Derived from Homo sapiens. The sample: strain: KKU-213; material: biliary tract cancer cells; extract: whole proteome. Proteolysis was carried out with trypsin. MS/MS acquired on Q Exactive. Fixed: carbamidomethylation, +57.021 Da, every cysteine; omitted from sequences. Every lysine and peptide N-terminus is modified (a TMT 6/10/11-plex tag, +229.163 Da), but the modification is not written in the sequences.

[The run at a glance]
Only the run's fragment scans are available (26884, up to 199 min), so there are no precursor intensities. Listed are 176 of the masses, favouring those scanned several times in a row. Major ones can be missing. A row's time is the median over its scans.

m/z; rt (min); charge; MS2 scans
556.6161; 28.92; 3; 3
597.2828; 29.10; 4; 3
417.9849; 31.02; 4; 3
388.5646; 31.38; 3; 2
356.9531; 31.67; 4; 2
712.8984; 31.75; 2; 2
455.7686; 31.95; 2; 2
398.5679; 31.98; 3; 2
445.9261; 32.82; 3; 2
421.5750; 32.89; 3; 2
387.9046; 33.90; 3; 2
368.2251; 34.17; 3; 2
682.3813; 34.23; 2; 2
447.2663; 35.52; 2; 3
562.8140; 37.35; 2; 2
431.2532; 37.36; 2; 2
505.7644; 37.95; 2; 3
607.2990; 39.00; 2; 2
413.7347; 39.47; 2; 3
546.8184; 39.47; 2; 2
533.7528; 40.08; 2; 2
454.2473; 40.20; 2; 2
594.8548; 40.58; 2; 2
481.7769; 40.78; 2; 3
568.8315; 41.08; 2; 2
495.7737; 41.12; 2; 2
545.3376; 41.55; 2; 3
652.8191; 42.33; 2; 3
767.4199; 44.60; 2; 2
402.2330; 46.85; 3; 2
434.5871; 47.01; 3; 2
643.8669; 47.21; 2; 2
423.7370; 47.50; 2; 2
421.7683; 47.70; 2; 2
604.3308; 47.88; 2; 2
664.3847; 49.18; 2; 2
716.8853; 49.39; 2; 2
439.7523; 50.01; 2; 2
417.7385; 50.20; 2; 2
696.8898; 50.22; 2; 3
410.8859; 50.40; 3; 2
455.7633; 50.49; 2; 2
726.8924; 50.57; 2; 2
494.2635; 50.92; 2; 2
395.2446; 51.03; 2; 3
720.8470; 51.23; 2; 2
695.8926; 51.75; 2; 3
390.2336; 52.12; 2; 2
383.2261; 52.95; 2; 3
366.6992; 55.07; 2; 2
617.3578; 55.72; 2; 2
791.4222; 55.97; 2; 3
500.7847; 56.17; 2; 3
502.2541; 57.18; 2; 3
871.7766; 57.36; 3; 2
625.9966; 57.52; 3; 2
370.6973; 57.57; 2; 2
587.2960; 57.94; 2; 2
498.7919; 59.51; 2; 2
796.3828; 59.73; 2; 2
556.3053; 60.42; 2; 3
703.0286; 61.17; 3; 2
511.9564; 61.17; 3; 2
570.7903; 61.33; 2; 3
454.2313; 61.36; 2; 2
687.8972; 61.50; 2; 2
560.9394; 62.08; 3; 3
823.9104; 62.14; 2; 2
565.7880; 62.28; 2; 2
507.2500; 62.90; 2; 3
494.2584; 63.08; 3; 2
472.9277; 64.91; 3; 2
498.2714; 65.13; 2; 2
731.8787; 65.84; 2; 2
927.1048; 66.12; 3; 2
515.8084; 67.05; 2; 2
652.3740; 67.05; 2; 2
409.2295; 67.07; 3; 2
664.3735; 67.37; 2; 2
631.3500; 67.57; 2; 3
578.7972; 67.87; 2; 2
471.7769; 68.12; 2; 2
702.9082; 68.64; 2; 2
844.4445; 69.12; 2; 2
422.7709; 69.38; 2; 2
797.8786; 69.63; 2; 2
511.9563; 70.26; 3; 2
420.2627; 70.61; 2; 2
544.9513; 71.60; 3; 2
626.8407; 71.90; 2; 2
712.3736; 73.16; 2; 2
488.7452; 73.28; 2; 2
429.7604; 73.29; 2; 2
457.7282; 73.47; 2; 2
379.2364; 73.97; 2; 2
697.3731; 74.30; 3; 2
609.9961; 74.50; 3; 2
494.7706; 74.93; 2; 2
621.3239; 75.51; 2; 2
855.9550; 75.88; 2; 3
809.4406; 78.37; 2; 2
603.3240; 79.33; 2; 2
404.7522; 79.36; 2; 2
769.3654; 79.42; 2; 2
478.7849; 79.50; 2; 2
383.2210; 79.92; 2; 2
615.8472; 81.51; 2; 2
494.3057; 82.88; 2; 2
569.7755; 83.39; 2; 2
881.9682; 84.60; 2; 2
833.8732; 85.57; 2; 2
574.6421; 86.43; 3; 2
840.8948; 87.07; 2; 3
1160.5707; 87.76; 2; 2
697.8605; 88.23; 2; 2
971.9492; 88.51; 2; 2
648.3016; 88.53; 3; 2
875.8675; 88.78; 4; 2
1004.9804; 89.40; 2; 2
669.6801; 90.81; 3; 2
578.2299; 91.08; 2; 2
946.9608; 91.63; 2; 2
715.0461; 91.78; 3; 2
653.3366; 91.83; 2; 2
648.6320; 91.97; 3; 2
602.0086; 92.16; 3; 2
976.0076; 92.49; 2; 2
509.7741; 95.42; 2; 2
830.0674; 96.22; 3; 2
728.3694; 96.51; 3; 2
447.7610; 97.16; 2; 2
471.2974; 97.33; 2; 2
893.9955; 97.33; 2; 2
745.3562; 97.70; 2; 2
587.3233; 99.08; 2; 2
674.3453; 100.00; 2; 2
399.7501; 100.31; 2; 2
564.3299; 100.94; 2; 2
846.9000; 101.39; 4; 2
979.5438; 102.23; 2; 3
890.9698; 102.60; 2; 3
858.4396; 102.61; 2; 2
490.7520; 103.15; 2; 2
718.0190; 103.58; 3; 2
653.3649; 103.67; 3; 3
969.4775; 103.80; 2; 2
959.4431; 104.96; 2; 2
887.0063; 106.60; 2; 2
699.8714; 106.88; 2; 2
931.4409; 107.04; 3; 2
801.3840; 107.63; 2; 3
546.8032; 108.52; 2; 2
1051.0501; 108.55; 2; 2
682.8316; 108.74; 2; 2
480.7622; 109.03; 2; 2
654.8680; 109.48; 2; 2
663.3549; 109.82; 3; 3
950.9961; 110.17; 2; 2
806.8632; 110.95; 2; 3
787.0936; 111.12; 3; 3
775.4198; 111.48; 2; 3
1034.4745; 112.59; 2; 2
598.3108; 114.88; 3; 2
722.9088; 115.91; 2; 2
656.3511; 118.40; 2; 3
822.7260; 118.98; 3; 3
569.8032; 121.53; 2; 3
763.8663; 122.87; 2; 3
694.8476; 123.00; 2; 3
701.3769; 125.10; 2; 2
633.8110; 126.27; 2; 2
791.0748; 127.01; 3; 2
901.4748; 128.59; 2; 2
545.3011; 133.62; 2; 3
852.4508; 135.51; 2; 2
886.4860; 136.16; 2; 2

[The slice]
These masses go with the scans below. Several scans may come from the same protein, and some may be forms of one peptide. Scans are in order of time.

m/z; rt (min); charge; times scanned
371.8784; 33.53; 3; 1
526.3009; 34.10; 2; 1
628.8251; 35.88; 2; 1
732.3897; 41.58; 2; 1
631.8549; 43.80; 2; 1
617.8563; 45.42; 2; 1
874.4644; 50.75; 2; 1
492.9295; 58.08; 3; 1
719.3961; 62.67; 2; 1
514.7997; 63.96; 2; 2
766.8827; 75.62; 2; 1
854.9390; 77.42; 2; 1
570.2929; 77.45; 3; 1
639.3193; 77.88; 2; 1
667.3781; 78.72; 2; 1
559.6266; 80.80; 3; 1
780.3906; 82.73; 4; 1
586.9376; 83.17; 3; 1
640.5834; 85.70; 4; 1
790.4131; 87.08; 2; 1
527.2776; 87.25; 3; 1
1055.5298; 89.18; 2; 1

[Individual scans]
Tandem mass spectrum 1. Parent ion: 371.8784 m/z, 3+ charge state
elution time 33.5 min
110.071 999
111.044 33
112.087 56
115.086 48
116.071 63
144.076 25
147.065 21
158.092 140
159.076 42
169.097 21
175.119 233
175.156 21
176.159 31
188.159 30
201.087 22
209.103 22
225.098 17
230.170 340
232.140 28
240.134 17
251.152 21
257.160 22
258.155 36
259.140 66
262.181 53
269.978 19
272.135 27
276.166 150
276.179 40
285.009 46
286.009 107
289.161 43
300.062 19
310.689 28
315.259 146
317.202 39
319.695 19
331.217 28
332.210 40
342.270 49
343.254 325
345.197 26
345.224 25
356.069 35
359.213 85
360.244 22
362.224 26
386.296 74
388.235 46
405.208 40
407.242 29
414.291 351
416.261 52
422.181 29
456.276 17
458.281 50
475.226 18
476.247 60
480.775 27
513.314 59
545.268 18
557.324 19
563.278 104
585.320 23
Top hit: IAHSAETR 99%
Peak assignments:
110.071 999 [imm(H)]
111.044 33 [?]
112.087 56 [imm(R-NH3)]
115.086 48 [?]
116.071 63 [?]
144.076 25 [?]
147.065 21 [?]
158.092 140 [y1-NH3]
159.076 42 [int. SA]
169.097 21 [?]
175.119 233 [y1]
175.156 21 [?]
176.159 31 [?]
188.159 30 [?]
201.087 22 [int. AE]
209.103 22 [int. AH]
225.098 17 [int. HS]
230.170 340 [whole tag]
232.140 28 [?]
240.134 17 [?]
251.152 21 [?]
257.160 22 [?]
258.155 36 [y2-H2O]
259.140 66 [y2-NH3]
262.181 53 [?]
269.978 19 [?]
272.135 27 [?]
276.166 150 [y2]
276.179 40 [b3++]
285.009 46 [?]
286.009 107 [?]
289.161 43 [?]
300.062 19 [?]
310.689 28 [b4-H2O++]
315.259 146 [a1]
317.202 39 [?]
319.695 19 [b4++]
331.217 28 [?]
332.210 40 [?]
342.270 49 [?]
343.254 325 [b1]
345.197 26 [?]
345.224 25 [?]
356.069 35 [?]
359.213 85 [?]
360.244 22 [?]
362.224 26 [?]
386.296 74 [a2]
388.235 46 [?]
405.208 40 [y3]
407.242 29 [?]
414.291 351 [b2]
416.261 52 [?]
422.181 29 [?]
456.276 17 [?]
458.281 50 [?]
475.226 18 [?]
476.247 60 [y4]
480.775 27 [?]
513.314 59 [?]
545.268 18 [y5-H2O]
557.324 19 [?]
563.278 104 [y5]
585.320 23 [?]

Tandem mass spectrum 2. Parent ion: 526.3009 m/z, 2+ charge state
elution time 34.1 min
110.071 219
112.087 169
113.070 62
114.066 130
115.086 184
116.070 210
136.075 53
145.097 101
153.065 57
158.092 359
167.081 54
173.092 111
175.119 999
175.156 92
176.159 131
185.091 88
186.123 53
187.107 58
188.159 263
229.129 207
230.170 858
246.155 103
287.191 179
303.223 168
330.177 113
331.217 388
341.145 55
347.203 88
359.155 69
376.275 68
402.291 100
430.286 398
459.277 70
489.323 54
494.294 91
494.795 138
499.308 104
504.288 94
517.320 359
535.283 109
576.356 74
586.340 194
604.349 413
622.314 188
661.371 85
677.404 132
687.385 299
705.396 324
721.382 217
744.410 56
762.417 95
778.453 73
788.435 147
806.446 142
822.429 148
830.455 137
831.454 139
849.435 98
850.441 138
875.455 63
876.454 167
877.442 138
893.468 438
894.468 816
Top hit: TVSSTTAR 99%
Peak assignments:
110.071 219 [?]
112.087 169 [imm(R-NH3)]
113.070 62 [?]
114.066 130 [?]
115.086 184 [?]
116.070 210 [?]
136.075 53 [?]
145.097 101 [int. TA-CO]
153.065 57 [?]
158.092 359 [y1-NH3]
167.081 54 [?]
173.092 111 [int. TA]
175.119 999 [y1]
175.156 92 [?]
176.159 131 [?]
185.091 88 [?]
186.123 53 [?]
187.107 58 [int. VS]
188.159 263 [?]
229.129 207 [y2-NH3]
230.170 858 [whole tag]
246.155 103 [y2]
287.191 179 [?]
303.223 168 [a1]
330.177 113 [y3-NH3]
331.217 388 [b1]
341.145 55 [?]
347.203 88 [y3]
359.155 69 [?]
376.275 68 [?]
402.291 100 [a2]
430.286 398 [b2]
459.277 70 [?]
489.323 54 [a3]
494.294 91 [?]
494.795 138 [?]
499.308 104 [b3-H2O]
504.288 94 [?]
517.320 359 [b3]
535.283 109 [y5]
576.356 74 [a4]
586.340 194 [b4-H2O]
604.349 413 [b4]
622.314 188 [y6]
661.371 85 [?]
677.404 132 [a5]
687.385 299 [b5-H2O]
705.396 324 [b5]
721.382 217 [y7]
744.410 56 [?]
762.417 95 [?]
778.453 73 [a6]
788.435 147 [b6-H2O]
806.446 142 [b6]
822.429 148 [?]
830.455 137 [?]
831.454 139 [?]
849.435 98 [?]
850.441 138 [?]
875.455 63 [?]
876.454 167 [?]
877.442 138 [?]
893.468 438 [?]
894.468 816 [?]

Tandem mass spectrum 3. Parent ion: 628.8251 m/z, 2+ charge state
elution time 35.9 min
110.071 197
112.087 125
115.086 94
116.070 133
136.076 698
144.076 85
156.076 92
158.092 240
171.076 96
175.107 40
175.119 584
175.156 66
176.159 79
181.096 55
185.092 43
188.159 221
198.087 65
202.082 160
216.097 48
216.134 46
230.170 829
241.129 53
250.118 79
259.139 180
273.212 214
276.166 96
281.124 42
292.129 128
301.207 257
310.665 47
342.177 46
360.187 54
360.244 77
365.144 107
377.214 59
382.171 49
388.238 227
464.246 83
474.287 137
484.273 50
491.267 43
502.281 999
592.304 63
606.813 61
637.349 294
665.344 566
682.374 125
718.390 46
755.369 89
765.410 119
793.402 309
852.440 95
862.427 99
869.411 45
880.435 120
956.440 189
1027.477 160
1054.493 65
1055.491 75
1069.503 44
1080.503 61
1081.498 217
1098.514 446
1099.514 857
Top hit: ASNYQSTTR 99%
Peak assignments:
110.071 197 [?]
112.087 125 [imm(R-NH3)]
115.086 94 [?]
116.070 133 [?]
136.076 698 [imm(Y)]
144.076 85 [?]
156.076 92 [?]
158.092 240 [y1-NH3]
171.076 96 [?]
175.107 40 [?]
175.119 584 [y1]
175.156 66 [?]
176.159 79 [?]
181.096 55 [?]
185.092 43 [?]
188.159 221 [?]
198.087 65 [int. QS-H2O]
202.082 160 [int. SN]
216.097 48 [int. QS]
216.134 46 [?]
230.170 829 [whole tag]
241.129 53 [?]
250.118 79 [?]
259.139 180 [y2-NH3]
273.212 214 [a1]
276.166 96 [y2]
281.124 42 [?]
292.129 128 [int. YQ]
301.207 257 [b1]
310.665 47 [?]
342.177 46 [?]
360.187 54 [y3-NH3]
360.244 77 [a2]
365.144 107 [int. SNY]
377.214 59 [y3]
382.171 49 [?]
388.238 227 [b2]
464.246 83 [y4]
474.287 137 [a3]
484.273 50 [b3-H2O]
491.267 43 [?]
502.281 999 [b3]
592.304 63 [y5]
606.813 61 [?]
637.349 294 [a4]
665.344 566 [b4]
682.374 125 [?]
718.390 46 [?]
755.369 89 [y6]
765.410 119 [a5]
793.402 309 [b5]
852.440 95 [a6]
862.427 99 [b6-H2O]
869.411 45 [y7]
880.435 120 [b6]
956.440 189 [y8]
1027.477 160 [?]
1054.493 65 [?]
1055.491 75 [?]
1069.503 44 [?]
1080.503 61 [?]
1081.498 217 [?]
1098.514 446 [?]
1099.514 857 [?]

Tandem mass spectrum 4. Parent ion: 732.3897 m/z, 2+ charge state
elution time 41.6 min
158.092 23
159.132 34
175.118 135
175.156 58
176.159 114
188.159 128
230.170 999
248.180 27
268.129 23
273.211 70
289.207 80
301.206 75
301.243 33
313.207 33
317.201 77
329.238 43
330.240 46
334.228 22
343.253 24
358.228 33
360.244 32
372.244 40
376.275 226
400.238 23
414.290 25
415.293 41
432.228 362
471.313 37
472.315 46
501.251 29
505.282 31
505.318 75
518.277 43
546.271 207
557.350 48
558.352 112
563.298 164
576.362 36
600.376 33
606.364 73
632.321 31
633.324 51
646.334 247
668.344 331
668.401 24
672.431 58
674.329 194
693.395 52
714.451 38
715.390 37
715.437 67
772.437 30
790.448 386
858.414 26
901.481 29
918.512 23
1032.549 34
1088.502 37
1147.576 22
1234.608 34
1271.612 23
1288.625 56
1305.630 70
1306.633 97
Top hit: SDNQPSTEK 99%
Peak assignments:
158.092 23 [?]
159.132 34 [?]
175.118 135 [?]
175.156 58 [?]
176.159 114 [?]
188.159 128 [?]
230.170 999 [whole tag]
248.180 27 [?]
268.129 23 [?]
273.211 70 [?]
289.207 80 [a1]
301.206 75 [?]
301.243 33 [?]
313.207 33 [?]
317.201 77 [b1]
329.238 43 [?]
330.240 46 [?]
334.228 22 [?]
343.253 24 [?]
358.228 33 [?]
360.244 32 [?]
372.244 40 [?]
376.275 226 [y1]
400.238 23 [?]
414.290 25 [?]
415.293 41 [?]
432.228 362 [b2]
471.313 37 [?]
472.315 46 [?]
501.251 29 [?]
505.282 31 [?]
505.318 75 [y2]
518.277 43 [a3]
546.271 207 [b3]
557.350 48 [?]
558.352 112 [?]
563.298 164 [?]
576.362 36 [?]
600.376 33 [?]
606.364 73 [y3]
632.321 31 [?]
633.324 51 [?]
646.334 247 [a4]
668.344 331 [?]
668.401 24 [?]
672.431 58 [?]
674.329 194 [b4]
693.395 52 [y4]
714.451 38 [?]
715.390 37 [?]
715.437 67 [?]
772.437 30 [y5-H2O]
790.448 386 [y5]
858.414 26 [b6]
901.481 29 [y6-NH3]
918.512 23 [y6]
1032.549 34 [y7]
1088.502 37 [b8]
1147.576 22 [y8]
1234.608 34 [?]
1271.612 23 [?]
1288.625 56 [?]
1305.630 70 [?]
1306.633 97 [?]

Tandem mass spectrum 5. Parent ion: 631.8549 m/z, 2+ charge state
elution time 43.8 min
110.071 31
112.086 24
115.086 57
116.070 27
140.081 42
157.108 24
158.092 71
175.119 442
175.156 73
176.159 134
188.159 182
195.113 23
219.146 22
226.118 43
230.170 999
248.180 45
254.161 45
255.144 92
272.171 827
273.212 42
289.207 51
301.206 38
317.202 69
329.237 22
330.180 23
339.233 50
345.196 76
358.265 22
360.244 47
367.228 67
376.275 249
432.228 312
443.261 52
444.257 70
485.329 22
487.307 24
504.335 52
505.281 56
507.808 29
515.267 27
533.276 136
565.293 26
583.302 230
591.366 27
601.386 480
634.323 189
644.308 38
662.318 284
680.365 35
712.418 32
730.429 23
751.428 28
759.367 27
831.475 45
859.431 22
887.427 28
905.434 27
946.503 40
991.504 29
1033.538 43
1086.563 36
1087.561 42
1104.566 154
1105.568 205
Top hit: SDTEPQK 99%
Peak assignments:
110.071 31 [?]
112.086 24 [?]
115.086 57 [?]
116.070 27 [?]
140.081 42 [?]
157.108 24 [?]
158.092 71 [?]
175.119 442 [?]
175.156 73 [?]
176.159 134 [?]
188.159 182 [?]
195.113 23 [?]
219.146 22 [?]
226.118 43 [?]
230.170 999 [whole tag]
248.180 45 [?]
254.161 45 [?]
255.144 92 [?]
272.171 827 [?]
273.212 42 [?]
289.207 51 [a1]
301.206 38 [?]
317.202 69 [b1]
329.237 22 [?]
330.180 23 [?]
339.233 50 [?]
345.196 76 [?]
358.265 22 [y1-H2O]
360.244 47 [?]
367.228 67 [?]
376.275 249 [y1]
432.228 312 [b2]
443.261 52 [?]
444.257 70 [?]
485.329 22 [?]
487.307 24 [y2-NH3]
504.335 52 [y2]
505.281 56 [a3]
507.808 29 [?]
515.267 27 [b3-H2O]
533.276 136 [b3]
565.293 26 [?]
583.302 230 [?]
591.366 27 [?]
601.386 480 [y3]
634.323 189 [a4]
644.308 38 [b4-H2O]
662.318 284 [b4]
680.365 35 [?]
712.418 32 [y4-H2O]
730.429 23 [y4]
751.428 28 [?]
759.367 27 [b5]
831.475 45 [y5]
859.431 22 [a6]
887.427 28 [b6]
905.434 27 [?]
946.503 40 [y6]
991.504 29 [?]
1033.538 43 [?]
1086.563 36 [?]
1087.561 42 [?]
1104.566 154 [?]
1105.568 205 [?]

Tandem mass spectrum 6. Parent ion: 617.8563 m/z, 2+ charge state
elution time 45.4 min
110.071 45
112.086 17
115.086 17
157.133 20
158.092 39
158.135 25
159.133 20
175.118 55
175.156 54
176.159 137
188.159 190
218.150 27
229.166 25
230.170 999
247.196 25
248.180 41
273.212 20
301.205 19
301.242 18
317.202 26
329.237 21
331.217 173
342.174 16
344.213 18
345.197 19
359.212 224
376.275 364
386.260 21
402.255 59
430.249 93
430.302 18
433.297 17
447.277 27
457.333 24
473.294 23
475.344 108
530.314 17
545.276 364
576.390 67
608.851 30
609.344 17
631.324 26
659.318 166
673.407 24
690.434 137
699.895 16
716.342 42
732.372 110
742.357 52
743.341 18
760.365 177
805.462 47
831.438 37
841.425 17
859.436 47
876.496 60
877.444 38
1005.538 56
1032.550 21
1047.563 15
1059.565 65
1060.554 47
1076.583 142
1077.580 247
Top hit: EADNTVK 99%
Peak assignments:
110.071 45 [?]
112.086 17 [?]
115.086 17 [?]
157.133 20 [?]
158.092 39 [?]
158.135 25 [?]
159.133 20 [?]
175.118 55 [?]
175.156 54 [?]
176.159 137 [?]
188.159 190 [?]
218.150 27 [?]
229.166 25 [?]
230.170 999 [whole tag]
247.196 25 [?]
248.180 41 [?]
273.212 20 [?]
301.205 19 [?]
301.242 18 [?]
317.202 26 [?]
329.237 21 [?]
331.217 173 [a1]
342.174 16 [?]
344.213 18 [?]
345.197 19 [?]
359.212 224 [b1]
376.275 364 [y1]
386.260 21 [?]
402.255 59 [a2]
430.249 93 [b2]
430.302 18 [?]
433.297 17 [?]
447.277 27 [?]
457.333 24 [y2-H2O]
473.294 23 [?]
475.344 108 [y2]
530.314 17 [?]
545.276 364 [b3]
576.390 67 [y3]
608.851 30 [precursor-H2O++]
609.344 17 [precursor-NH3++]
631.324 26 [a4]
659.318 166 [b4]
673.407 24 [y4-NH3]
690.434 137 [y4]
699.895 16 [?]
716.342 42 [?]
732.372 110 [a5]
742.357 52 [b5-H2O]
743.341 18 [b5-NH3]
760.365 177 [b5]
805.462 47 [y5]
831.438 37 [a6]
841.425 17 [b6-H2O]
859.436 47 [b6]
876.496 60 [y6]
877.444 38 [?]
1005.538 56 [?]
1032.550 21 [?]
1047.563 15 [?]
1059.565 65 [?]
1060.554 47 [?]
1076.583 142 [?]
1077.580 247 [?]

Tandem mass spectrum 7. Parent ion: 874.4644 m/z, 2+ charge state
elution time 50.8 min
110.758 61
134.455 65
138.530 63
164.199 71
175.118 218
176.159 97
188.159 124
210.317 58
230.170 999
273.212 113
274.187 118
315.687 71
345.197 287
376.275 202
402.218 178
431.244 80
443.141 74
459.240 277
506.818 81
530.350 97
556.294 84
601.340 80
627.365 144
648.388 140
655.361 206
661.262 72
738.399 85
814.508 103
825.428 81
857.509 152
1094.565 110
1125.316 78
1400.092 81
Top hit: DGGPVTSQESGQK 99%
Peak assignments:
110.758 61 [?]
134.455 65 [?]
138.530 63 [?]
164.199 71 [?]
175.118 218 [?]
176.159 97 [?]
188.159 124 [?]
210.317 58 [?]
230.170 999 [whole tag]
273.212 113 [?]
274.187 118 [?]
315.687 71 [?]
345.197 287 [b1]
376.275 202 [y1]
402.218 178 [b2]
431.244 80 [a3]
443.141 74 [?]
459.240 277 [b3]
506.818 81 [?]
530.350 97 [?]
556.294 84 [b4]
601.340 80 [?]
627.365 144 [a5]
648.388 140 [y4]
655.361 206 [b5]
661.262 72 [?]
738.399 85 [b6-H2O]
814.508 103 [?]
825.428 81 [b7-H2O]
857.509 152 [?]
1094.565 110 [?]
1125.316 78 [?]
1400.092 81 [?]

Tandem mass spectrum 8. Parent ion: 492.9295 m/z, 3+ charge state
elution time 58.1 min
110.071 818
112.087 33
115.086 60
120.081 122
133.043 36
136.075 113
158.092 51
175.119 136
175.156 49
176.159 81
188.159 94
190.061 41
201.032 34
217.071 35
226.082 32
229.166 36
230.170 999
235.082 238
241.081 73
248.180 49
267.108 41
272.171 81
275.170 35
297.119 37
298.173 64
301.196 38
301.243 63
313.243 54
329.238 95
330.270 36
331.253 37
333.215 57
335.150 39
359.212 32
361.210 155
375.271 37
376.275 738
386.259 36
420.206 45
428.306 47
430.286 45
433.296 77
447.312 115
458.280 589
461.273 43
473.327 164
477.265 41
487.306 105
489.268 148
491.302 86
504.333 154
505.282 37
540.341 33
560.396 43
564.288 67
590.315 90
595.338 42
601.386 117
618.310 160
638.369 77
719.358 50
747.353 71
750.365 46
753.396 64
Top hit: MQEEEPQK 99%
Peak assignments:
110.071 818 [?]
112.087 33 [?]
115.086 60 [?]
120.081 122 [?]
133.043 36 [?]
136.075 113 [?]
158.092 51 [?]
175.119 136 [?]
175.156 49 [?]
176.159 81 [?]
188.159 94 [?]
190.061 41 [?]
201.032 34 [?]
217.071 35 [?]
226.082 32 [?]
229.166 36 [?]
230.170 999 [whole tag]
235.082 238 [?]
241.081 73 [?]
248.180 49 [?]
267.108 41 [?]
272.171 81 [?]
275.170 35 [?]
297.119 37 [?]
298.173 64 [?]
301.196 38 [y3++]
301.243 63 [?]
313.243 54 [?]
329.238 95 [?]
330.270 36 [?]
331.253 37 [?]
333.215 57 [a1]
335.150 39 [?]
359.212 32 [?]
361.210 155 [b1]
375.271 37 [?]
376.275 738 [y1]
386.259 36 [?]
420.206 45 [?]
428.306 47 [?]
430.286 45 [?]
433.296 77 [?]
447.312 115 [?]
458.280 589 [?]
461.273 43 [a2]
473.327 164 [?]
477.265 41 [?]
487.306 105 [y2-NH3]
489.268 148 [b2]
491.302 86 [?]
504.333 154 [y2]
505.282 37 [?]
540.341 33 [?]
560.396 43 [?]
564.288 67 [?]
590.315 90 [a3]
595.338 42 [?]
601.386 117 [y3]
618.310 160 [b3]
638.369 77 [?]
719.358 50 [a4]
747.353 71 [b4]
750.365 46 [?]
753.396 64 [?]

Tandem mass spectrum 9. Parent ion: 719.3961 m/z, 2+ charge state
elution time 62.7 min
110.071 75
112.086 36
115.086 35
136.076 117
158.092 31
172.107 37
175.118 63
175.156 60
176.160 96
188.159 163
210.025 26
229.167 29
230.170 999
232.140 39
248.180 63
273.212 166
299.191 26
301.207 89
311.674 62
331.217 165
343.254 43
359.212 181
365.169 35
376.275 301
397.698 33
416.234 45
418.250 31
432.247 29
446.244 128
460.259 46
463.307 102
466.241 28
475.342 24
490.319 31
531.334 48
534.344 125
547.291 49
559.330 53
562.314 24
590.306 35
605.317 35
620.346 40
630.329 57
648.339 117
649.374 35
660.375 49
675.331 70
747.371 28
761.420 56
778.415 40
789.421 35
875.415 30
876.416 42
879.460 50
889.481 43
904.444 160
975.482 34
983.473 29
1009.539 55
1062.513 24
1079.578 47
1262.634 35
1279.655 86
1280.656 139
Top hit: ESLTEDASK 99%
Peak assignments:
110.071 75 [?]
112.086 36 [?]
115.086 35 [?]
136.076 117 [?]
158.092 31 [?]
172.107 37 [?]
175.118 63 [?]
175.156 60 [?]
176.160 96 [?]
188.159 163 [?]
210.025 26 [?]
229.167 29 [?]
230.170 999 [whole tag]
232.140 39 [?]
248.180 63 [?]
273.212 166 [?]
299.191 26 [?]
301.207 89 [?]
311.674 62 [?]
331.217 165 [a1]
343.254 43 [?]
359.212 181 [b1]
365.169 35 [?]
376.275 301 [y1]
397.698 33 [?]
416.234 45 [?]
418.250 31 [a2]
432.247 29 [?]
446.244 128 [b2]
460.259 46 [?]
463.307 102 [y2]
466.241 28 [?]
475.342 24 [?]
490.319 31 [?]
531.334 48 [a3]
534.344 125 [y3]
547.291 49 [?]
559.330 53 [b3]
562.314 24 [?]
590.306 35 [?]
605.317 35 [?]
620.346 40 [?]
630.329 57 [?]
648.339 117 [?]
649.374 35 [y4]
660.375 49 [b4]
675.331 70 [?]
747.371 28 [?]
761.420 56 [a5]
778.415 40 [y5]
789.421 35 [b5]
875.415 30 [?]
876.416 42 [?]
879.460 50 [y6]
889.481 43 [?]
904.444 160 [b6]
975.482 34 [b7]
983.473 29 [?]
1009.539 55 [?]
1062.513 24 [b8]
1079.578 47 [y8]
1262.634 35 [?]
1279.655 86 [?]
1280.656 139 [?]

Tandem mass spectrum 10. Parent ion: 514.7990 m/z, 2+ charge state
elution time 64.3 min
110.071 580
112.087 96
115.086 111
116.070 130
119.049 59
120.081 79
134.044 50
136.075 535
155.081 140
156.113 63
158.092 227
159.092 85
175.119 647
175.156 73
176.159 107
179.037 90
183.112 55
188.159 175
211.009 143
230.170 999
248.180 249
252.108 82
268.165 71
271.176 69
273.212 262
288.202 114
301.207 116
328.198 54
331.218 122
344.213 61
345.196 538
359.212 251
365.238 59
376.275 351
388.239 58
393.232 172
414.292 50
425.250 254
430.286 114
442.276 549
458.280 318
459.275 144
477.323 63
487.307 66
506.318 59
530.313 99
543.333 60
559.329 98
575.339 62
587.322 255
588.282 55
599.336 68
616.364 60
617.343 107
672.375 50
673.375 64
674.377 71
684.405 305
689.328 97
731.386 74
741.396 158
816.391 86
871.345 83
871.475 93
Top hit: DLEGPIR 50%; IDEPGLR 15%; other 35%
Peak assignments (first sequence):
110.071 580 [?]
112.087 96 [imm(R-NH3)]
115.086 111 [?]
116.070 130 [?]
119.049 59 [?]
120.081 79 [?]
134.044 50 [?]
136.075 535 [?]
155.081 140 [?]
156.113 63 [?]
158.092 227 [y1-NH3]
159.092 85 [?]
175.119 647 [y1]
175.156 73 [?]
176.159 107 [?]
179.037 90 [?]
183.112 55 [?]
188.159 175 [?]
211.009 143 [?]
230.170 999 [whole tag]
248.180 249 [?]
252.108 82 [?]
268.165 71 [int. GPI]
271.176 69 [y2-NH3]
273.212 262 [?]
288.202 114 [y2]
301.207 116 [?]
328.198 54 [?]
331.218 122 [?]
344.213 61 [?]
345.196 538 [b1]
359.212 251 [?]
365.238 59 [?]
376.275 351 [?]
388.239 58 [?]
393.232 172 [?]
414.292 50 [?]
425.250 254 [y4-NH3]
430.286 114 [a2]
442.276 549 [y4]
458.280 318 [b2]
459.275 144 [?]
477.323 63 [?]
487.307 66 [?]
506.318 59 [?]
530.313 99 [?]
543.333 60 [?]
559.329 98 [a3]
575.339 62 [?]
587.322 255 [b3]
588.282 55 [?]
599.336 68 [?]
616.364 60 [?]
617.343 107 [?]
672.375 50 [?]
673.375 64 [?]
674.377 71 [?]
684.405 305 [y6]
689.328 97 [?]
731.386 74 [?]
741.396 158 [b5]
816.391 86 [?]
871.345 83 [?]
871.475 93 [?]

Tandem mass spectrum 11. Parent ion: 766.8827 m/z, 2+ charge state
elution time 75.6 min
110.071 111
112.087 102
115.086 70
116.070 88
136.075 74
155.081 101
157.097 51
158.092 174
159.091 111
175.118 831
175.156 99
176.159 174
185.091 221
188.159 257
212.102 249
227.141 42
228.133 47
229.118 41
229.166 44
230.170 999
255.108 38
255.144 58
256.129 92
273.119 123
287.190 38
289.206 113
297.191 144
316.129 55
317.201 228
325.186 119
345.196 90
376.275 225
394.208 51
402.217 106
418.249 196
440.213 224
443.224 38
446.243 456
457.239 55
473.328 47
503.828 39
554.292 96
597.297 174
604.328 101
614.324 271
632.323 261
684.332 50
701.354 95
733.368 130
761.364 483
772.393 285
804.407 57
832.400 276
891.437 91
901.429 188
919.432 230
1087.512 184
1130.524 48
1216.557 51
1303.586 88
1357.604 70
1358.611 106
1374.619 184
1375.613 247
Top hit: SEWEASPGGLDR 99%
Peak assignments:
110.071 111 [?]
112.087 102 [imm(R-NH3)]
115.086 70 [?]
116.070 88 [?]
136.075 74 [?]
155.081 101 [int. PG]
157.097 51 [int. SP-CO]
158.092 174 [y1-NH3]
159.091 111 [imm(W)]
175.118 831 [y1]
175.156 99 [?]
176.159 174 [?]
185.091 221 [int. SP]
188.159 257 [?]
212.102 249 [int. PGG]
227.141 42 [?]
228.133 47 [int. GGL]
229.118 41 [int. LD]
229.166 44 [?]
230.170 999 [whole tag]
255.108 38 [?]
255.144 58 [?]
256.129 92 [int. ASP]
273.119 123 [y2-NH3]
287.190 38 [?]
289.206 113 [a1]
297.191 144 [?]
316.129 55 [int. EW]
317.201 228 [b1]
325.186 119 [int. PGGL]
345.196 90 [?]
376.275 225 [?]
394.208 51 [?]
402.217 106 [?]
418.249 196 [a2]
440.213 224 [int. PGGLD]
443.224 38 [y4-NH3]
446.243 456 [b2]
457.239 55 [?]
473.328 47 [?]
503.828 39 [?]
554.292 96 [?]
597.297 174 [y6-NH3]
604.328 101 [a3]
614.324 271 [y6]
632.323 261 [b3]
684.332 50 [y7-NH3]
701.354 95 [y7]
733.368 130 [a4]
761.364 483 [b4]
772.393 285 [y8]
804.407 57 [a5]
832.400 276 [b5]
891.437 91 [a6]
901.429 188 [y9]
919.432 230 [b6]
1087.512 184 [y10]
1130.524 48 [b9]
1216.557 51 [y11]
1303.586 88 [?]
1357.604 70 [?]
1358.611 106 [?]
1374.619 184 [?]
1375.613 247 [?]

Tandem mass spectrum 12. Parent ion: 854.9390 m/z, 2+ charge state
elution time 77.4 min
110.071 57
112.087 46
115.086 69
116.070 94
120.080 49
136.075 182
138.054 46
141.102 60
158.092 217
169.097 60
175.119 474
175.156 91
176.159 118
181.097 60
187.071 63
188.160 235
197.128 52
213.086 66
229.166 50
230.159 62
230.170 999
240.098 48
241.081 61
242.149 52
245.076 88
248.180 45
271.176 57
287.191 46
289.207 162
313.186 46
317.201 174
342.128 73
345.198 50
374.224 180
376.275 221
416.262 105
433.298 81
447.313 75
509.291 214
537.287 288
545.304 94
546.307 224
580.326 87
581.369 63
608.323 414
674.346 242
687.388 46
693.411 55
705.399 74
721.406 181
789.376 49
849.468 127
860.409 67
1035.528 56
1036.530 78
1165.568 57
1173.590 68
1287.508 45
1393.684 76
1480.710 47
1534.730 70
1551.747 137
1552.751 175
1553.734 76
Top hit: SGYAIQADEEQLR 99%
Peak assignments:
110.071 57 [?]
112.087 46 [imm(R-NH3)]
115.086 69 [?]
116.070 94 [?]
120.080 49 [?]
136.075 182 [imm(Y)]
138.054 46 [?]
141.102 60 [?]
158.092 217 [y1-NH3]
169.097 60 [?]
175.119 474 [y1]
175.156 91 [?]
176.159 118 [?]
181.097 60 [?]
187.071 63 [int. AD]
188.160 235 [?]
197.128 52 [?]
213.086 66 [?]
229.166 50 [?]
230.159 62 [?]
230.170 999 [whole tag]
240.098 48 [?]
241.081 61 [?]
242.149 52 [int. IQ]
245.076 88 [int. DE]
248.180 45 [?]
271.176 57 [y2-NH3]
287.191 46 [?]
289.207 162 [a1]
313.186 46 [int. AIQ]
317.201 174 [b1]
342.128 73 [?]
345.198 50 [?]
374.224 180 [b2]
376.275 221 [?]
416.262 105 [y3]
433.298 81 [?]
447.313 75 [?]
509.291 214 [a3]
537.287 288 [b3]
545.304 94 [y4]
546.307 224 [?]
580.326 87 [a4]
581.369 63 [?]
608.323 414 [b4]
674.346 242 [y5]
687.388 46 [?]
693.411 55 [a5]
705.399 74 [?]
721.406 181 [b5]
789.376 49 [y6]
849.468 127 [b6]
860.409 67 [y7]
1035.528 56 [b8]
1036.530 78 [?]
1165.568 57 [?]
1173.590 68 [?]
1287.508 45 [?]
1393.684 76 [?]
1480.710 47 [?]
1534.730 70 [?]
1551.747 137 [?]
1552.751 175 [?]
1553.734 76 [?]

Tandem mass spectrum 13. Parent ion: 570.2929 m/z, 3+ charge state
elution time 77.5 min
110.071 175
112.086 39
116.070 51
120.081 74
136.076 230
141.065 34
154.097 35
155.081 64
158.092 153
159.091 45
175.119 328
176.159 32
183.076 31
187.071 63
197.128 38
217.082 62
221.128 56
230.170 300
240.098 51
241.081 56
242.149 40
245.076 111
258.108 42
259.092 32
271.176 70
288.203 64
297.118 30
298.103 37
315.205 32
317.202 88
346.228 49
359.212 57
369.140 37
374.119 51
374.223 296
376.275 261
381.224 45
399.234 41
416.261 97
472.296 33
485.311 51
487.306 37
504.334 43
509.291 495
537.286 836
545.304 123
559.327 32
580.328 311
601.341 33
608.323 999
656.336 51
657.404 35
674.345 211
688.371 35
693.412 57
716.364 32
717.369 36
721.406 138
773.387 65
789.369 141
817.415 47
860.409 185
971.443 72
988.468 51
The same neutral mass as scan 12, at another charge and at about the same time. Recurring here: that scan's b4, b5, y1, y3, y4, y5, y6 and y7.
Top hit: SGYAIQADEEQLR 99%
Peak assignments:
110.071 175 [?]
112.086 39 [imm(R-NH3)]
116.070 51 [?]
120.081 74 [?]
136.076 230 [imm(Y)]
141.065 34 [?]
154.097 35 [?]
155.081 64 [?]
158.092 153 [y1-NH3]
159.091 45 [?]
175.119 328 [y1]
176.159 32 [?]
183.076 31 [?]
187.071 63 [int. AD]
197.128 38 [?]
217.082 62 [int. DE-CO]
221.128 56 [?]
230.170 300 [whole tag]
240.098 51 [int. EQ-H2O]
241.081 56 [int. EE-H2O]
242.149 40 [int. IQ]
245.076 111 [int. DE]
258.108 42 [int. EQ]
259.092 32 [int. EE]
271.176 70 [y2-NH3]
288.203 64 [y2]
297.118 30 [?]
298.103 37 [?]
315.205 32 [?]
317.202 88 [b1]
346.228 49 [a2]
359.212 57 [?]
369.140 37 [?]
374.119 51 [int. DEE]
374.223 296 [b2]
376.275 261 [?]
381.224 45 [?]
399.234 41 [y3-NH3]
416.261 97 [y3]
472.296 33 [?]
485.311 51 [?]
487.306 37 [?]
504.334 43 [?]
509.291 495 [a3]
537.286 836 [b3]
545.304 123 [y4]
559.327 32 [?]
580.328 311 [a4]
601.341 33 [?]
608.323 999 [b4]
656.336 51 [y5-H2O]
657.404 35 [?]
674.345 211 [y5]
688.371 35 [?]
693.412 57 [a5]
716.364 32 [?]
717.369 36 [?]
721.406 138 [b5]
773.387 65 [?]
789.369 141 [y6]
817.415 47 [?]
860.409 185 [y7]
971.443 72 [y8-NH3]
988.468 51 [y8]

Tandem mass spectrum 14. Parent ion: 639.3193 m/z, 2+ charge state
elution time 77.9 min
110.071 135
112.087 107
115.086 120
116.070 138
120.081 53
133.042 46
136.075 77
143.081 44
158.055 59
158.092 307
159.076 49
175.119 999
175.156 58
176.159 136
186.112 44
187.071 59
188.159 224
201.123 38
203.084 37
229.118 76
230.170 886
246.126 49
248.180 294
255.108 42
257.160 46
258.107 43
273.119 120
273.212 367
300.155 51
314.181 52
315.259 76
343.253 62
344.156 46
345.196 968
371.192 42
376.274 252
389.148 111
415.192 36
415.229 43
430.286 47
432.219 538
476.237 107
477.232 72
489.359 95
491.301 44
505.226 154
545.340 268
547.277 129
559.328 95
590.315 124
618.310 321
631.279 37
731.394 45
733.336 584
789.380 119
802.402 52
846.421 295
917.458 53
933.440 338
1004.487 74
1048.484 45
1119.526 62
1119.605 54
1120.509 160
Top hit: N[+0.9840]MAALDAADR 99%
Peak assignments:
110.071 135 [?]
112.087 107 [imm(R-NH3)]
115.086 120 [int. AA-CO]
116.070 138 [?]
120.081 53 [?]
133.042 46 [?]
136.075 77 [?]
143.081 44 [int. AA]
158.055 59 [?]
158.092 307 [y1-NH3]
159.076 49 [int. DA-CO]
175.119 999 [y1]
175.156 58 [?]
176.159 136 [?]
186.112 44 [?]
187.071 59 [int. DA]
188.159 224 [?]
201.123 38 [int. LD-CO]
203.084 37 [int. MA]
229.118 76 [int. LD]
230.170 886 [whole tag]
246.126 49 [?]
248.180 294 [?]
255.108 42 [?]
257.160 46 [?]
258.107 43 [int. DAA]
273.119 120 [y2-NH3]
273.212 367 [?]
300.155 51 [int. ALD]
314.181 52 [?]
315.259 76 [?]
343.253 62 [?]
344.156 46 [y3-NH3]
345.196 968 [b1]
371.192 42 [int. AALD]
376.274 252 [?]
389.148 111 [?]
415.192 36 [y4-NH3]
415.229 43 [?]
430.286 47 [?]
432.219 538 [y4]
476.237 107 [b2]
477.232 72 [?]
489.359 95 [?]
491.301 44 [?]
505.226 154 [?]
545.340 268 [?]
547.277 129 [b3]
559.328 95 [?]
590.315 124 [a4]
618.310 321 [b4]
631.279 37 [?]
731.394 45 [b5]
733.336 584 [?]
789.380 119 [?]
802.402 52 [y8]
846.421 295 [b6]
917.458 53 [b7]
933.440 338 [y9]
1004.487 74 [?]
1048.484 45 [?]
1119.526 62 [?]
1119.605 54 [?]
1120.509 160 [?]

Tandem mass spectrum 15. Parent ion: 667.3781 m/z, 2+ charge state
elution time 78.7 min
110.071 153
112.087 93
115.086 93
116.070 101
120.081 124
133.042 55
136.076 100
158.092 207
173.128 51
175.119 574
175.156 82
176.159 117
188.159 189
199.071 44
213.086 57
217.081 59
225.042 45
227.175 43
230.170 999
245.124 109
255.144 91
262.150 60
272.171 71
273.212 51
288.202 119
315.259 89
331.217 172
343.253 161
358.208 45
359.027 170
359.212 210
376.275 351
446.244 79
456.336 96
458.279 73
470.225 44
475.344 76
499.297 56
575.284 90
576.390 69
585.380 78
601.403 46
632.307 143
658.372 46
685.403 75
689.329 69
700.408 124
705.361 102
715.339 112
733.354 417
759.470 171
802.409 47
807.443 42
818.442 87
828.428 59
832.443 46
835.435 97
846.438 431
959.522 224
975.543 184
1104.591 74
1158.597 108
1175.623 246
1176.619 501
Top hit: ESEGTLLLSR 99%
Peak assignments:
110.071 153 [?]
112.087 93 [imm(R-NH3)]
115.086 93 [?]
116.070 101 [?]
120.081 124 [?]
133.042 55 [?]
136.076 100 [?]
158.092 207 [y1-NH3]
173.128 51 [?]
175.119 574 [y1]
175.156 82 [?]
176.159 117 [?]
188.159 189 [?]
199.071 44 [?]
213.086 57 [?]
217.081 59 [?]
225.042 45 [?]
227.175 43 [?]
230.170 999 [whole tag]
245.124 109 [y2-NH3]
255.144 91 [?]
262.150 60 [y2]
272.171 71 [?]
273.212 51 [?]
288.202 119 [?]
315.259 89 [?]
331.217 172 [a1]
343.253 161 [?]
358.208 45 [y3-NH3]
359.027 170 [?]
359.212 210 [b1]
376.275 351 [?]
446.244 79 [b2]
456.336 96 [?]
458.279 73 [?]
470.225 44 [?]
475.344 76 [?]
499.297 56 [?]
575.284 90 [b3]
576.390 69 [?]
585.380 78 [?]
601.403 46 [y5]
632.307 143 [b4]
658.372 46 [precursor-H2O++]
685.403 75 [?]
689.329 69 [?]
700.408 124 [?]
705.361 102 [a5]
715.339 112 [b5-H2O]
733.354 417 [b5]
759.470 171 [y7]
802.409 47 [?]
807.443 42 [?]
818.442 87 [a6]
828.428 59 [b6-H2O]
832.443 46 [?]
835.435 97 [?]
846.438 431 [b6]
959.522 224 [b7]
975.543 184 [y9]
1104.591 74 [?]
1158.597 108 [?]
1175.623 246 [?]
1176.619 501 [?]

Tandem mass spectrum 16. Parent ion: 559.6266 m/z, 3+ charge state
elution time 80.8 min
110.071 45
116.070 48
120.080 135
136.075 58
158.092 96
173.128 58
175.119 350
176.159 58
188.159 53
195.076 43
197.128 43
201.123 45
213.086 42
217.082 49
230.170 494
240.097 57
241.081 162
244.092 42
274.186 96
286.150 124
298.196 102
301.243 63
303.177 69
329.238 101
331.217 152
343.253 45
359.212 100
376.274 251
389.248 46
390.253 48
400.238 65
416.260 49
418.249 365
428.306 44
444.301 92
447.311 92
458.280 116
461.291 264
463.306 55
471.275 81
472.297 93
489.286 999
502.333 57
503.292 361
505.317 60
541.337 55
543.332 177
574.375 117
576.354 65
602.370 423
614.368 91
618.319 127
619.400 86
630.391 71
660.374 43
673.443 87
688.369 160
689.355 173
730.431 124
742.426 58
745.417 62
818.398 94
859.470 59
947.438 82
Top hit: TSALQEEADSIQR 99%
Peak assignments:
110.071 45 [?]
116.070 48 [?]
120.080 135 [?]
136.075 58 [?]
158.092 96 [y1-NH3]
173.128 58 [int. SI-CO]
175.119 350 [y1]
176.159 58 [?]
188.159 53 [?]
195.076 43 [?]
197.128 43 [?]
201.123 45 [int. SI]
213.086 42 [?]
217.082 49 [?]
230.170 494 [whole tag]
240.097 57 [?]
241.081 162 [?]
244.092 42 [?]
274.186 96 [?]
286.150 124 [y2-NH3]
298.196 102 [?]
301.243 63 [?]
303.177 69 [y2]
329.238 101 [?]
331.217 152 [b1]
343.253 45 [?]
359.212 100 [?]
376.274 251 [?]
389.248 46 [?]
390.253 48 [a2]
400.238 65 [b2-H2O]
416.260 49 [y3]
418.249 365 [b2]
428.306 44 [?]
444.301 92 [?]
447.311 92 [?]
458.280 116 [?]
461.291 264 [a3]
463.306 55 [?]
471.275 81 [b3-H2O]
472.297 93 [?]
489.286 999 [b3]
502.333 57 [?]
503.292 361 [y4]
505.317 60 [?]
541.337 55 [?]
543.332 177 [?]
574.375 117 [a4]
576.354 65 [?]
602.370 423 [b4]
614.368 91 [?]
618.319 127 [y5]
619.400 86 [?]
630.391 71 [?]
660.374 43 [?]
673.443 87 [?]
688.369 160 [?]
689.355 173 [y6]
730.431 124 [b5]
742.426 58 [?]
745.417 62 [?]
818.398 94 [y7]
859.470 59 [b6]
947.438 82 [y8]

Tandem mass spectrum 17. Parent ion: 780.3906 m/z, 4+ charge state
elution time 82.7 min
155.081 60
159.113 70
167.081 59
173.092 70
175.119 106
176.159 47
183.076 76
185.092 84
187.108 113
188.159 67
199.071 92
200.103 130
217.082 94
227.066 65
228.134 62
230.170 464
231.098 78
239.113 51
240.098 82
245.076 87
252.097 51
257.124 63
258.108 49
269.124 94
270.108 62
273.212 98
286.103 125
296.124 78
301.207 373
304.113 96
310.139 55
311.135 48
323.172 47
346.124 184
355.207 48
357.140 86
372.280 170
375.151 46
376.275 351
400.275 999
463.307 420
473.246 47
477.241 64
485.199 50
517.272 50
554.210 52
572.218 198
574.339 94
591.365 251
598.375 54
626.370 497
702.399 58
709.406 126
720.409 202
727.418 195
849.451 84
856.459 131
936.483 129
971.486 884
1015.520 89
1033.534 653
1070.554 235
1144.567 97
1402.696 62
Top hit: AVPETEDVQASVSDTAQQPSEEQSK 99%
Peak assignments:
155.081 60 [int. TA-H2O]
159.113 70 [int. SV-CO]
167.081 59 [int. PS-H2O]
173.092 70 [int. TA]
175.119 106 [?]
176.159 47 [?]
183.076 76 [?]
185.092 84 [int. PS]
187.108 113 [int. SV]
188.159 67 [?]
199.071 92 [int. DT-H2O]
200.103 130 [int. QA]
217.082 94 [int. DT]
227.066 65 [int. ED-H2O]
228.134 62 [int. VQ]
230.170 464 [whole tag]
231.098 78 [int. ET]
239.113 51 [?]
240.098 82 [int. EQ-H2O]
245.076 87 [int. ED]
252.097 51 [?]
257.124 63 [int. QQ]
258.108 49 [int. EQ]
269.124 94 [?]
270.108 62 [?]
273.212 98 [a1]
286.103 125 [int. SDT-H2O]
296.124 78 [?]
301.207 373 [b1]
304.113 96 [int. SDT]
310.139 55 [?]
311.135 48 [?]
323.172 47 [?]
346.124 184 [int. TED]
355.207 48 [?]
357.140 86 [?]
372.280 170 [a2]
375.151 46 [int. SDTA]
376.275 351 [y1]
400.275 999 [b2]
463.307 420 [y2]
473.246 47 [?]
477.241 64 [?]
485.199 50 [?]
517.272 50 [y7++]
554.210 52 [?]
572.218 198 [int. PETED]
574.339 94 [y3-NH3]
591.365 251 [y3]
598.375 54 [a4]
626.370 497 [b4]
702.399 58 [y4-H2O]
709.406 126 [b5-H2O]
720.409 202 [y4]
727.418 195 [b5]
849.451 84 [y5]
856.459 131 [b6]
936.483 129 [y6]
971.486 884 [b7]
1015.520 89 [y7-H2O]
1033.534 653 [y7]
1070.554 235 [b8]
1144.567 97 [y8-NH3]
1402.696 62 [?]

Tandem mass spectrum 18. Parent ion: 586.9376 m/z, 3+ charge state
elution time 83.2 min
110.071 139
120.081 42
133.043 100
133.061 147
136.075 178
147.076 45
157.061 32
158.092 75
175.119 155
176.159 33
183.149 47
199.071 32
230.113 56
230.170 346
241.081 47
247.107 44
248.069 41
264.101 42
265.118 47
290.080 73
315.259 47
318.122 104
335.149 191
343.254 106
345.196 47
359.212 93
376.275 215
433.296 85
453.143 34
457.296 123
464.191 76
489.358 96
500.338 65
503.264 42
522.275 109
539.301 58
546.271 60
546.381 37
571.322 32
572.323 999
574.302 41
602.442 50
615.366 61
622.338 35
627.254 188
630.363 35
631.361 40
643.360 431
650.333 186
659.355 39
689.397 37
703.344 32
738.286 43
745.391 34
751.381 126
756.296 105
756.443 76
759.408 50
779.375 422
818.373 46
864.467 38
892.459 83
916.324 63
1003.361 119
Top hit: INDALSCEYECR 99%
Peak assignments:
110.071 139 [?]
120.081 42 [?]
133.043 100 [imm(C(cam))]
133.061 147 [?]
136.075 178 [imm(Y)]
147.076 45 [?]
157.061 32 [?]
158.092 75 [y1-NH3]
175.119 155 [y1]
176.159 33 [?]
183.149 47 [?]
199.071 32 [?]
230.113 56 [?]
230.170 346 [whole tag]
241.081 47 [?]
247.107 44 [?]
248.069 41 [int. SC]
264.101 42 [?]
265.118 47 [?]
290.080 73 [int. CE]
315.259 47 [a1]
318.122 104 [y2-NH3]
335.149 191 [y2]
343.254 106 [b1]
345.196 47 [?]
359.212 93 [?]
376.275 215 [?]
433.296 85 [?]
453.143 34 [int. CEY]
457.296 123 [b2]
464.191 76 [y3]
489.358 96 [?]
500.338 65 [?]
503.264 42 [?]
522.275 109 [?]
539.301 58 [?]
546.271 60 [?]
546.381 37 [?]
571.322 32 [?]
572.323 999 [b3]
574.302 41 [?]
602.442 50 [?]
615.366 61 [a4]
622.338 35 [?]
627.254 188 [y4]
630.363 35 [?]
631.361 40 [?]
643.360 431 [b4]
650.333 186 [?]
659.355 39 [?]
689.397 37 [?]
703.344 32 [?]
738.286 43 [y5-H2O]
745.391 34 [?]
751.381 126 [?]
756.296 105 [y5]
756.443 76 [b5]
759.408 50 [?]
779.375 422 [?]
818.373 46 [?]
864.467 38 [?]
892.459 83 [?]
916.324 63 [y6]
1003.361 119 [y7]

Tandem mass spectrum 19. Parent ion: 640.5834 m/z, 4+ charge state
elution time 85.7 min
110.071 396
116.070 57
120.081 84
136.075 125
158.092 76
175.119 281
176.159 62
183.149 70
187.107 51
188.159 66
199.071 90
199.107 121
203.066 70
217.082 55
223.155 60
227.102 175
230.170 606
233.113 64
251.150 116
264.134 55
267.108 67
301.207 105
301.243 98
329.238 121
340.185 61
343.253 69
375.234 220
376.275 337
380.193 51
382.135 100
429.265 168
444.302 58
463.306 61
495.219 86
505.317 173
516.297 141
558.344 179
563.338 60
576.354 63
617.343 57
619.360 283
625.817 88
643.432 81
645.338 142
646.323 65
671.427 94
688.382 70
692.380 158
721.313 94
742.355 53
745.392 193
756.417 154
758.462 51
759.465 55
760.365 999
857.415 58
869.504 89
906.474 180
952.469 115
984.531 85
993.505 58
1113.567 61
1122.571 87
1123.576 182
Top hit: AQSEDPLPELHEDLHNEK 99%
Peak assignments:
110.071 396 [imm(H)]
116.070 57 [?]
120.081 84 [?]
136.075 125 [?]
158.092 76 [?]
175.119 281 [?]
176.159 62 [?]
183.149 70 [?]
187.107 51 [?]
188.159 66 [?]
199.071 90 [?]
199.107 121 [?]
203.066 70 [?]
217.082 55 [?]
223.155 60 [?]
227.102 175 [?]
230.170 606 [whole tag]
233.113 64 [?]
251.150 116 [?]
264.134 55 [?]
267.108 67 [?]
301.207 105 [b1]
301.243 98 [?]
329.238 121 [?]
340.185 61 [int. LPE]
343.253 69 [?]
375.234 220 [?]
376.275 337 [y1]
380.193 51 [int. ELH]
382.135 100 [int. HED]
429.265 168 [b2]
444.302 58 [?]
463.306 61 [?]
495.219 86 [int. LHED]
505.317 173 [y2]
516.297 141 [b3]
558.344 179 [?]
563.338 60 [?]
576.354 63 [?]
617.343 57 [a4]
619.360 283 [y3]
625.817 88 [y8++]
643.432 81 [?]
645.338 142 [b4]
646.323 65 [?]
671.427 94 [?]
688.382 70 [?]
692.380 158 [?]
721.313 94 [int. PELHED]
742.355 53 [b5-H2O]
745.392 193 [?]
756.417 154 [y4]
758.462 51 [?]
759.465 55 [?]
760.365 999 [b5]
857.415 58 [b6]
869.504 89 [y5]
906.474 180 [?]
952.469 115 [?]
984.531 85 [y6]
993.505 58 [?]
1113.567 61 [y7]
1122.571 87 [?]
1123.576 182 [?]

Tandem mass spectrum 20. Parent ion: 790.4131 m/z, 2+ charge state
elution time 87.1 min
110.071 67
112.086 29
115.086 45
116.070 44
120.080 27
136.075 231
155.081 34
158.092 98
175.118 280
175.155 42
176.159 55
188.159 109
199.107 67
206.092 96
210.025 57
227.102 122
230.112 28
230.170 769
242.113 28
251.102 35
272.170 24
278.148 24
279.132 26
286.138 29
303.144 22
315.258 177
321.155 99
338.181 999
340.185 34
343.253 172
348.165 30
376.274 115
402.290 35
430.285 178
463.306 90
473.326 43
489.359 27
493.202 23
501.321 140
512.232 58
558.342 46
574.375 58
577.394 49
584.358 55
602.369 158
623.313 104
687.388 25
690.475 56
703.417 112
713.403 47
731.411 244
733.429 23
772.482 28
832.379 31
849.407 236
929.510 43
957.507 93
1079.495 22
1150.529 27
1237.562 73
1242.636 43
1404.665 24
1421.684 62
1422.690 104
Top hit: LSATEPELGDYR 99%
Peak assignments:
110.071 67 [?]
112.086 29 [imm(R-NH3)]
115.086 45 [?]
116.070 44 [?]
120.080 27 [?]
136.075 231 [imm(Y)]
155.081 34 [?]
158.092 98 [y1-NH3]
175.118 280 [y1]
175.155 42 [?]
176.159 55 [?]
188.159 109 [?]
199.107 67 [int. EP-CO]
206.092 96 [?]
210.025 57 [?]
227.102 122 [int. EP]
230.112 28 [?]
230.170 769 [whole tag]
242.113 28 [?]
251.102 35 [?]
272.170 24 [?]
278.148 24 [?]
279.132 26 [?]
286.138 29 [int. LGD]
303.144 22 [?]
315.258 177 [a1]
321.155 99 [y2-NH3]
338.181 999 [y2]
340.185 34 [int. PEL]
343.253 172 [b1]
348.165 30 [?]
376.274 115 [?]
402.290 35 [a2]
430.285 178 [b2]
463.306 90 [?]
473.326 43 [a3]
489.359 27 [?]
493.202 23 [y4-NH3]
501.321 140 [b3]
512.232 58 [int. PELGD]
558.342 46 [?]
574.375 58 [a4]
577.394 49 [?]
584.358 55 [b4-H2O]
602.369 158 [b4]
623.313 104 [y5]
687.388 25 [?]
690.475 56 [?]
703.417 112 [a5]
713.403 47 [b5-H2O]
731.411 244 [b5]
733.429 23 [?]
772.482 28 [?]
832.379 31 [y7-NH3]
849.407 236 [y7]
929.510 43 [a7]
957.507 93 [b7]
1079.495 22 [y9]
1150.529 27 [y10]
1237.562 73 [y11]
1242.636 43 [b10]
1404.665 24 [?]
1421.684 62 [?]
1422.690 104 [?]

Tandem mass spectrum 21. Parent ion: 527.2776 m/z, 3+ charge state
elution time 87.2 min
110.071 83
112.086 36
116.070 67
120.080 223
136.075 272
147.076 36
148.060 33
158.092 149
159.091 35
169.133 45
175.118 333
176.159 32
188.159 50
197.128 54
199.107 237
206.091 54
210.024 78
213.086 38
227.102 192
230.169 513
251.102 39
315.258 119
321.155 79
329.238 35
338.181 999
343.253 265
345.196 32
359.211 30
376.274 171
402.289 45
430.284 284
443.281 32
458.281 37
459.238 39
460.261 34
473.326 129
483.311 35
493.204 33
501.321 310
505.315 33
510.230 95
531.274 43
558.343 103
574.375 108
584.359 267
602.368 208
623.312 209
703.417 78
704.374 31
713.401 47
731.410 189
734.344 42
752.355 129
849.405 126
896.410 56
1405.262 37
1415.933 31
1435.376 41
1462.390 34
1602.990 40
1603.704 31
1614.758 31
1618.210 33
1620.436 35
The same neutral mass as scan 20, in a different charge state and at about the same time. Recurring here: that scan's b2, b3, b4, b5, y1, y2, y5 and y7.
Top hit: LSATEPELGDYR 99%
Peak assignments:
110.071 83 [?]
112.086 36 [imm(R-NH3)]
116.070 67 [?]
120.080 223 [?]
136.075 272 [imm(Y)]
147.076 36 [?]
148.060 33 [?]
158.092 149 [y1-NH3]
159.091 35 [?]
169.133 45 [?]
175.118 333 [y1]
176.159 32 [?]
188.159 50 [?]
197.128 54 [?]
199.107 237 [int. EP-CO]
206.091 54 [?]
210.024 78 [?]
213.086 38 [?]
227.102 192 [int. EP]
230.169 513 [whole tag]
251.102 39 [?]
315.258 119 [a1]
321.155 79 [y2-NH3]
329.238 35 [?]
338.181 999 [y2]
343.253 265 [b1]
345.196 32 [?]
359.211 30 [?]
376.274 171 [?]
402.289 45 [a2]
430.284 284 [b2]
443.281 32 [?]
458.281 37 [?]
459.238 39 [?]
460.261 34 [?]
473.326 129 [a3]
483.311 35 [b3-H2O]
493.204 33 [y4-NH3]
501.321 310 [b3]
505.315 33 [?]
510.230 95 [y4]
531.274 43 [?]
558.343 103 [?]
574.375 108 [a4]
584.359 267 [b4-H2O]
602.368 208 [b4]
623.312 209 [y5]
703.417 78 [a5]
704.374 31 [?]
713.401 47 [b5-H2O]
731.410 189 [b5]
734.344 42 [y6-H2O]
752.355 129 [y6]
849.405 126 [y7]
896.410 56 [?]
1405.262 37 [?]
1415.933 31 [?]
1435.376 41 [?]
1462.390 34 [?]
1602.990 40 [?]
1603.704 31 [?]
1614.758 31 [?]
1618.210 33 [?]
1620.436 35 [?]

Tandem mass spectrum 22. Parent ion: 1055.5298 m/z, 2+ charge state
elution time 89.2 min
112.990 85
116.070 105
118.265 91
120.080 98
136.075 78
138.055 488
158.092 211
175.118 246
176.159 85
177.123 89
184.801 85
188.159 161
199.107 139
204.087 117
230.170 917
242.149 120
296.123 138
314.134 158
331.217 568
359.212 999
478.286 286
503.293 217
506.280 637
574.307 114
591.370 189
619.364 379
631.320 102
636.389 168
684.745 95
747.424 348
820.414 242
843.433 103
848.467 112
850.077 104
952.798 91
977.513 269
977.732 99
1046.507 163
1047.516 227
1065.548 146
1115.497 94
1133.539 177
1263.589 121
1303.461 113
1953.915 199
Top hit: EFLQTESPESTELQSR 99%
Peak assignments:
112.990 85 [?]
116.070 105 [?]
118.265 91 [?]
120.080 98 [imm(F)]
136.075 78 [?]
138.055 488 [?]
158.092 211 [y1-NH3]
175.118 246 [y1]
176.159 85 [?]
177.123 89 [?]
184.801 85 [?]
188.159 161 [?]
199.107 139 [?]
204.087 117 [?]
230.170 917 [whole tag]
242.149 120 [int. LQ]
296.123 138 [int. ESP-H2O]
314.134 158 [int. ESP]
331.217 568 [a1]
359.212 999 [b1]
478.286 286 [a2]
503.293 217 [y4]
506.280 637 [b2]
574.307 114 [?]
591.370 189 [a3]
619.364 379 [b3]
631.320 102 [?]
636.389 168 [?]
684.745 95 [?]
747.424 348 [b4]
820.414 242 [y7]
843.433 103 [?]
848.467 112 [b5]
850.077 104 [?]
952.798 91 [?]
977.513 269 [b6]
977.732 99 [?]
1046.507 163 [y9]
1047.516 227 [b7-NH3]
1065.548 146 [?]
1115.497 94 [?]
1133.539 177 [y10]
1263.589 121 [?]
1303.461 113 [?]
1953.915 199 [?]

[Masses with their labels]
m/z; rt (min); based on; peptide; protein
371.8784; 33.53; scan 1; IAHSAETR; TDRKH
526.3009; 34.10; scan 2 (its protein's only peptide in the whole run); TVSSTTAR; DLGAP5 (rests on one peptide)
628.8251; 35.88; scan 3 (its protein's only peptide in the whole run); ASNYQSTTR; CFAP20 (rests on one peptide)
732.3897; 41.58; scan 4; SDNQPSTEK; SYNE2
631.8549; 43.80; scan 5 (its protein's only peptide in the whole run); SDTEPQK; EHBP1 (rests on one peptide)
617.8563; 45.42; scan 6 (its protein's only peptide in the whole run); EADNTVK; EFNB1 (rests on one peptide)
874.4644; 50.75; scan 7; DGGPVTSQESGQK; FANCD2
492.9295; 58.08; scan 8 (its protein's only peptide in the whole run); MQEEEPQK; ITSN2 (rests on one peptide)
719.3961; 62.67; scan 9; ESLTEDASK; FANCD2
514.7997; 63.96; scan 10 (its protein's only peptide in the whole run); DLEGPIR (only a guess); PLA2G4D, if the peptide is right (rests on one peptide)
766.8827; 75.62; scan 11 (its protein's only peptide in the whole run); SEWEASPGGLDR; SLC38A7 (rests on one peptide)
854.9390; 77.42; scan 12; SGYAIQADEEQLR; NUP54
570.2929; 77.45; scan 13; SGYAIQADEEQLR; NUP54
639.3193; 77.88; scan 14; N[+0.9840]MAALDAADR; CDIPT
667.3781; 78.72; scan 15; ESEGTLLLSR; TDRKH
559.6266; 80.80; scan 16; TSALQEEADSIQR; SYNE2
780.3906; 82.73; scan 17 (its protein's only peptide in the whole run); AVPETEDVQASVSDTAQQPSEEQSK; ZFAND6 (rests on one peptide)
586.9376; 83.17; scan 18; INDALSCEYECR; FAM98B
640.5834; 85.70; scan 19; AQSEDPLPELHEDLHNEK; SYNE2
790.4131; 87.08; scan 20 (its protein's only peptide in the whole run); LSATEPELGDYR; MST1R (rests on one peptide)
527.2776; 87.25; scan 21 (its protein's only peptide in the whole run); LSATEPELGDYR; MST1R (rests on one peptide)
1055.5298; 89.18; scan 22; EFLQTESPESTELQSR; SYNE2

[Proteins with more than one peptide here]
- Scans 1 and 15: 2 peptides of Tudor and KH domain-containing protein (TDRKH, Q9Y2W6). These scans cover residues 163-172 and 204-211 of its 561 residues.
- Scans 4, 16, 19 and 22: 4 peptides of Nesprin-2 (SYNE2, Q8WXH0). These scans cover residues 1073-1081, 2952-2964, 5831-5848 and 6619-6634 of its 6885 residues.
- Scans 7 and 9: 2 peptides of Fanconi anemia group D2 protein (FANCD2, Q9BXW9). These scans cover residues 14-22 and 711-723 of its 1451 residues.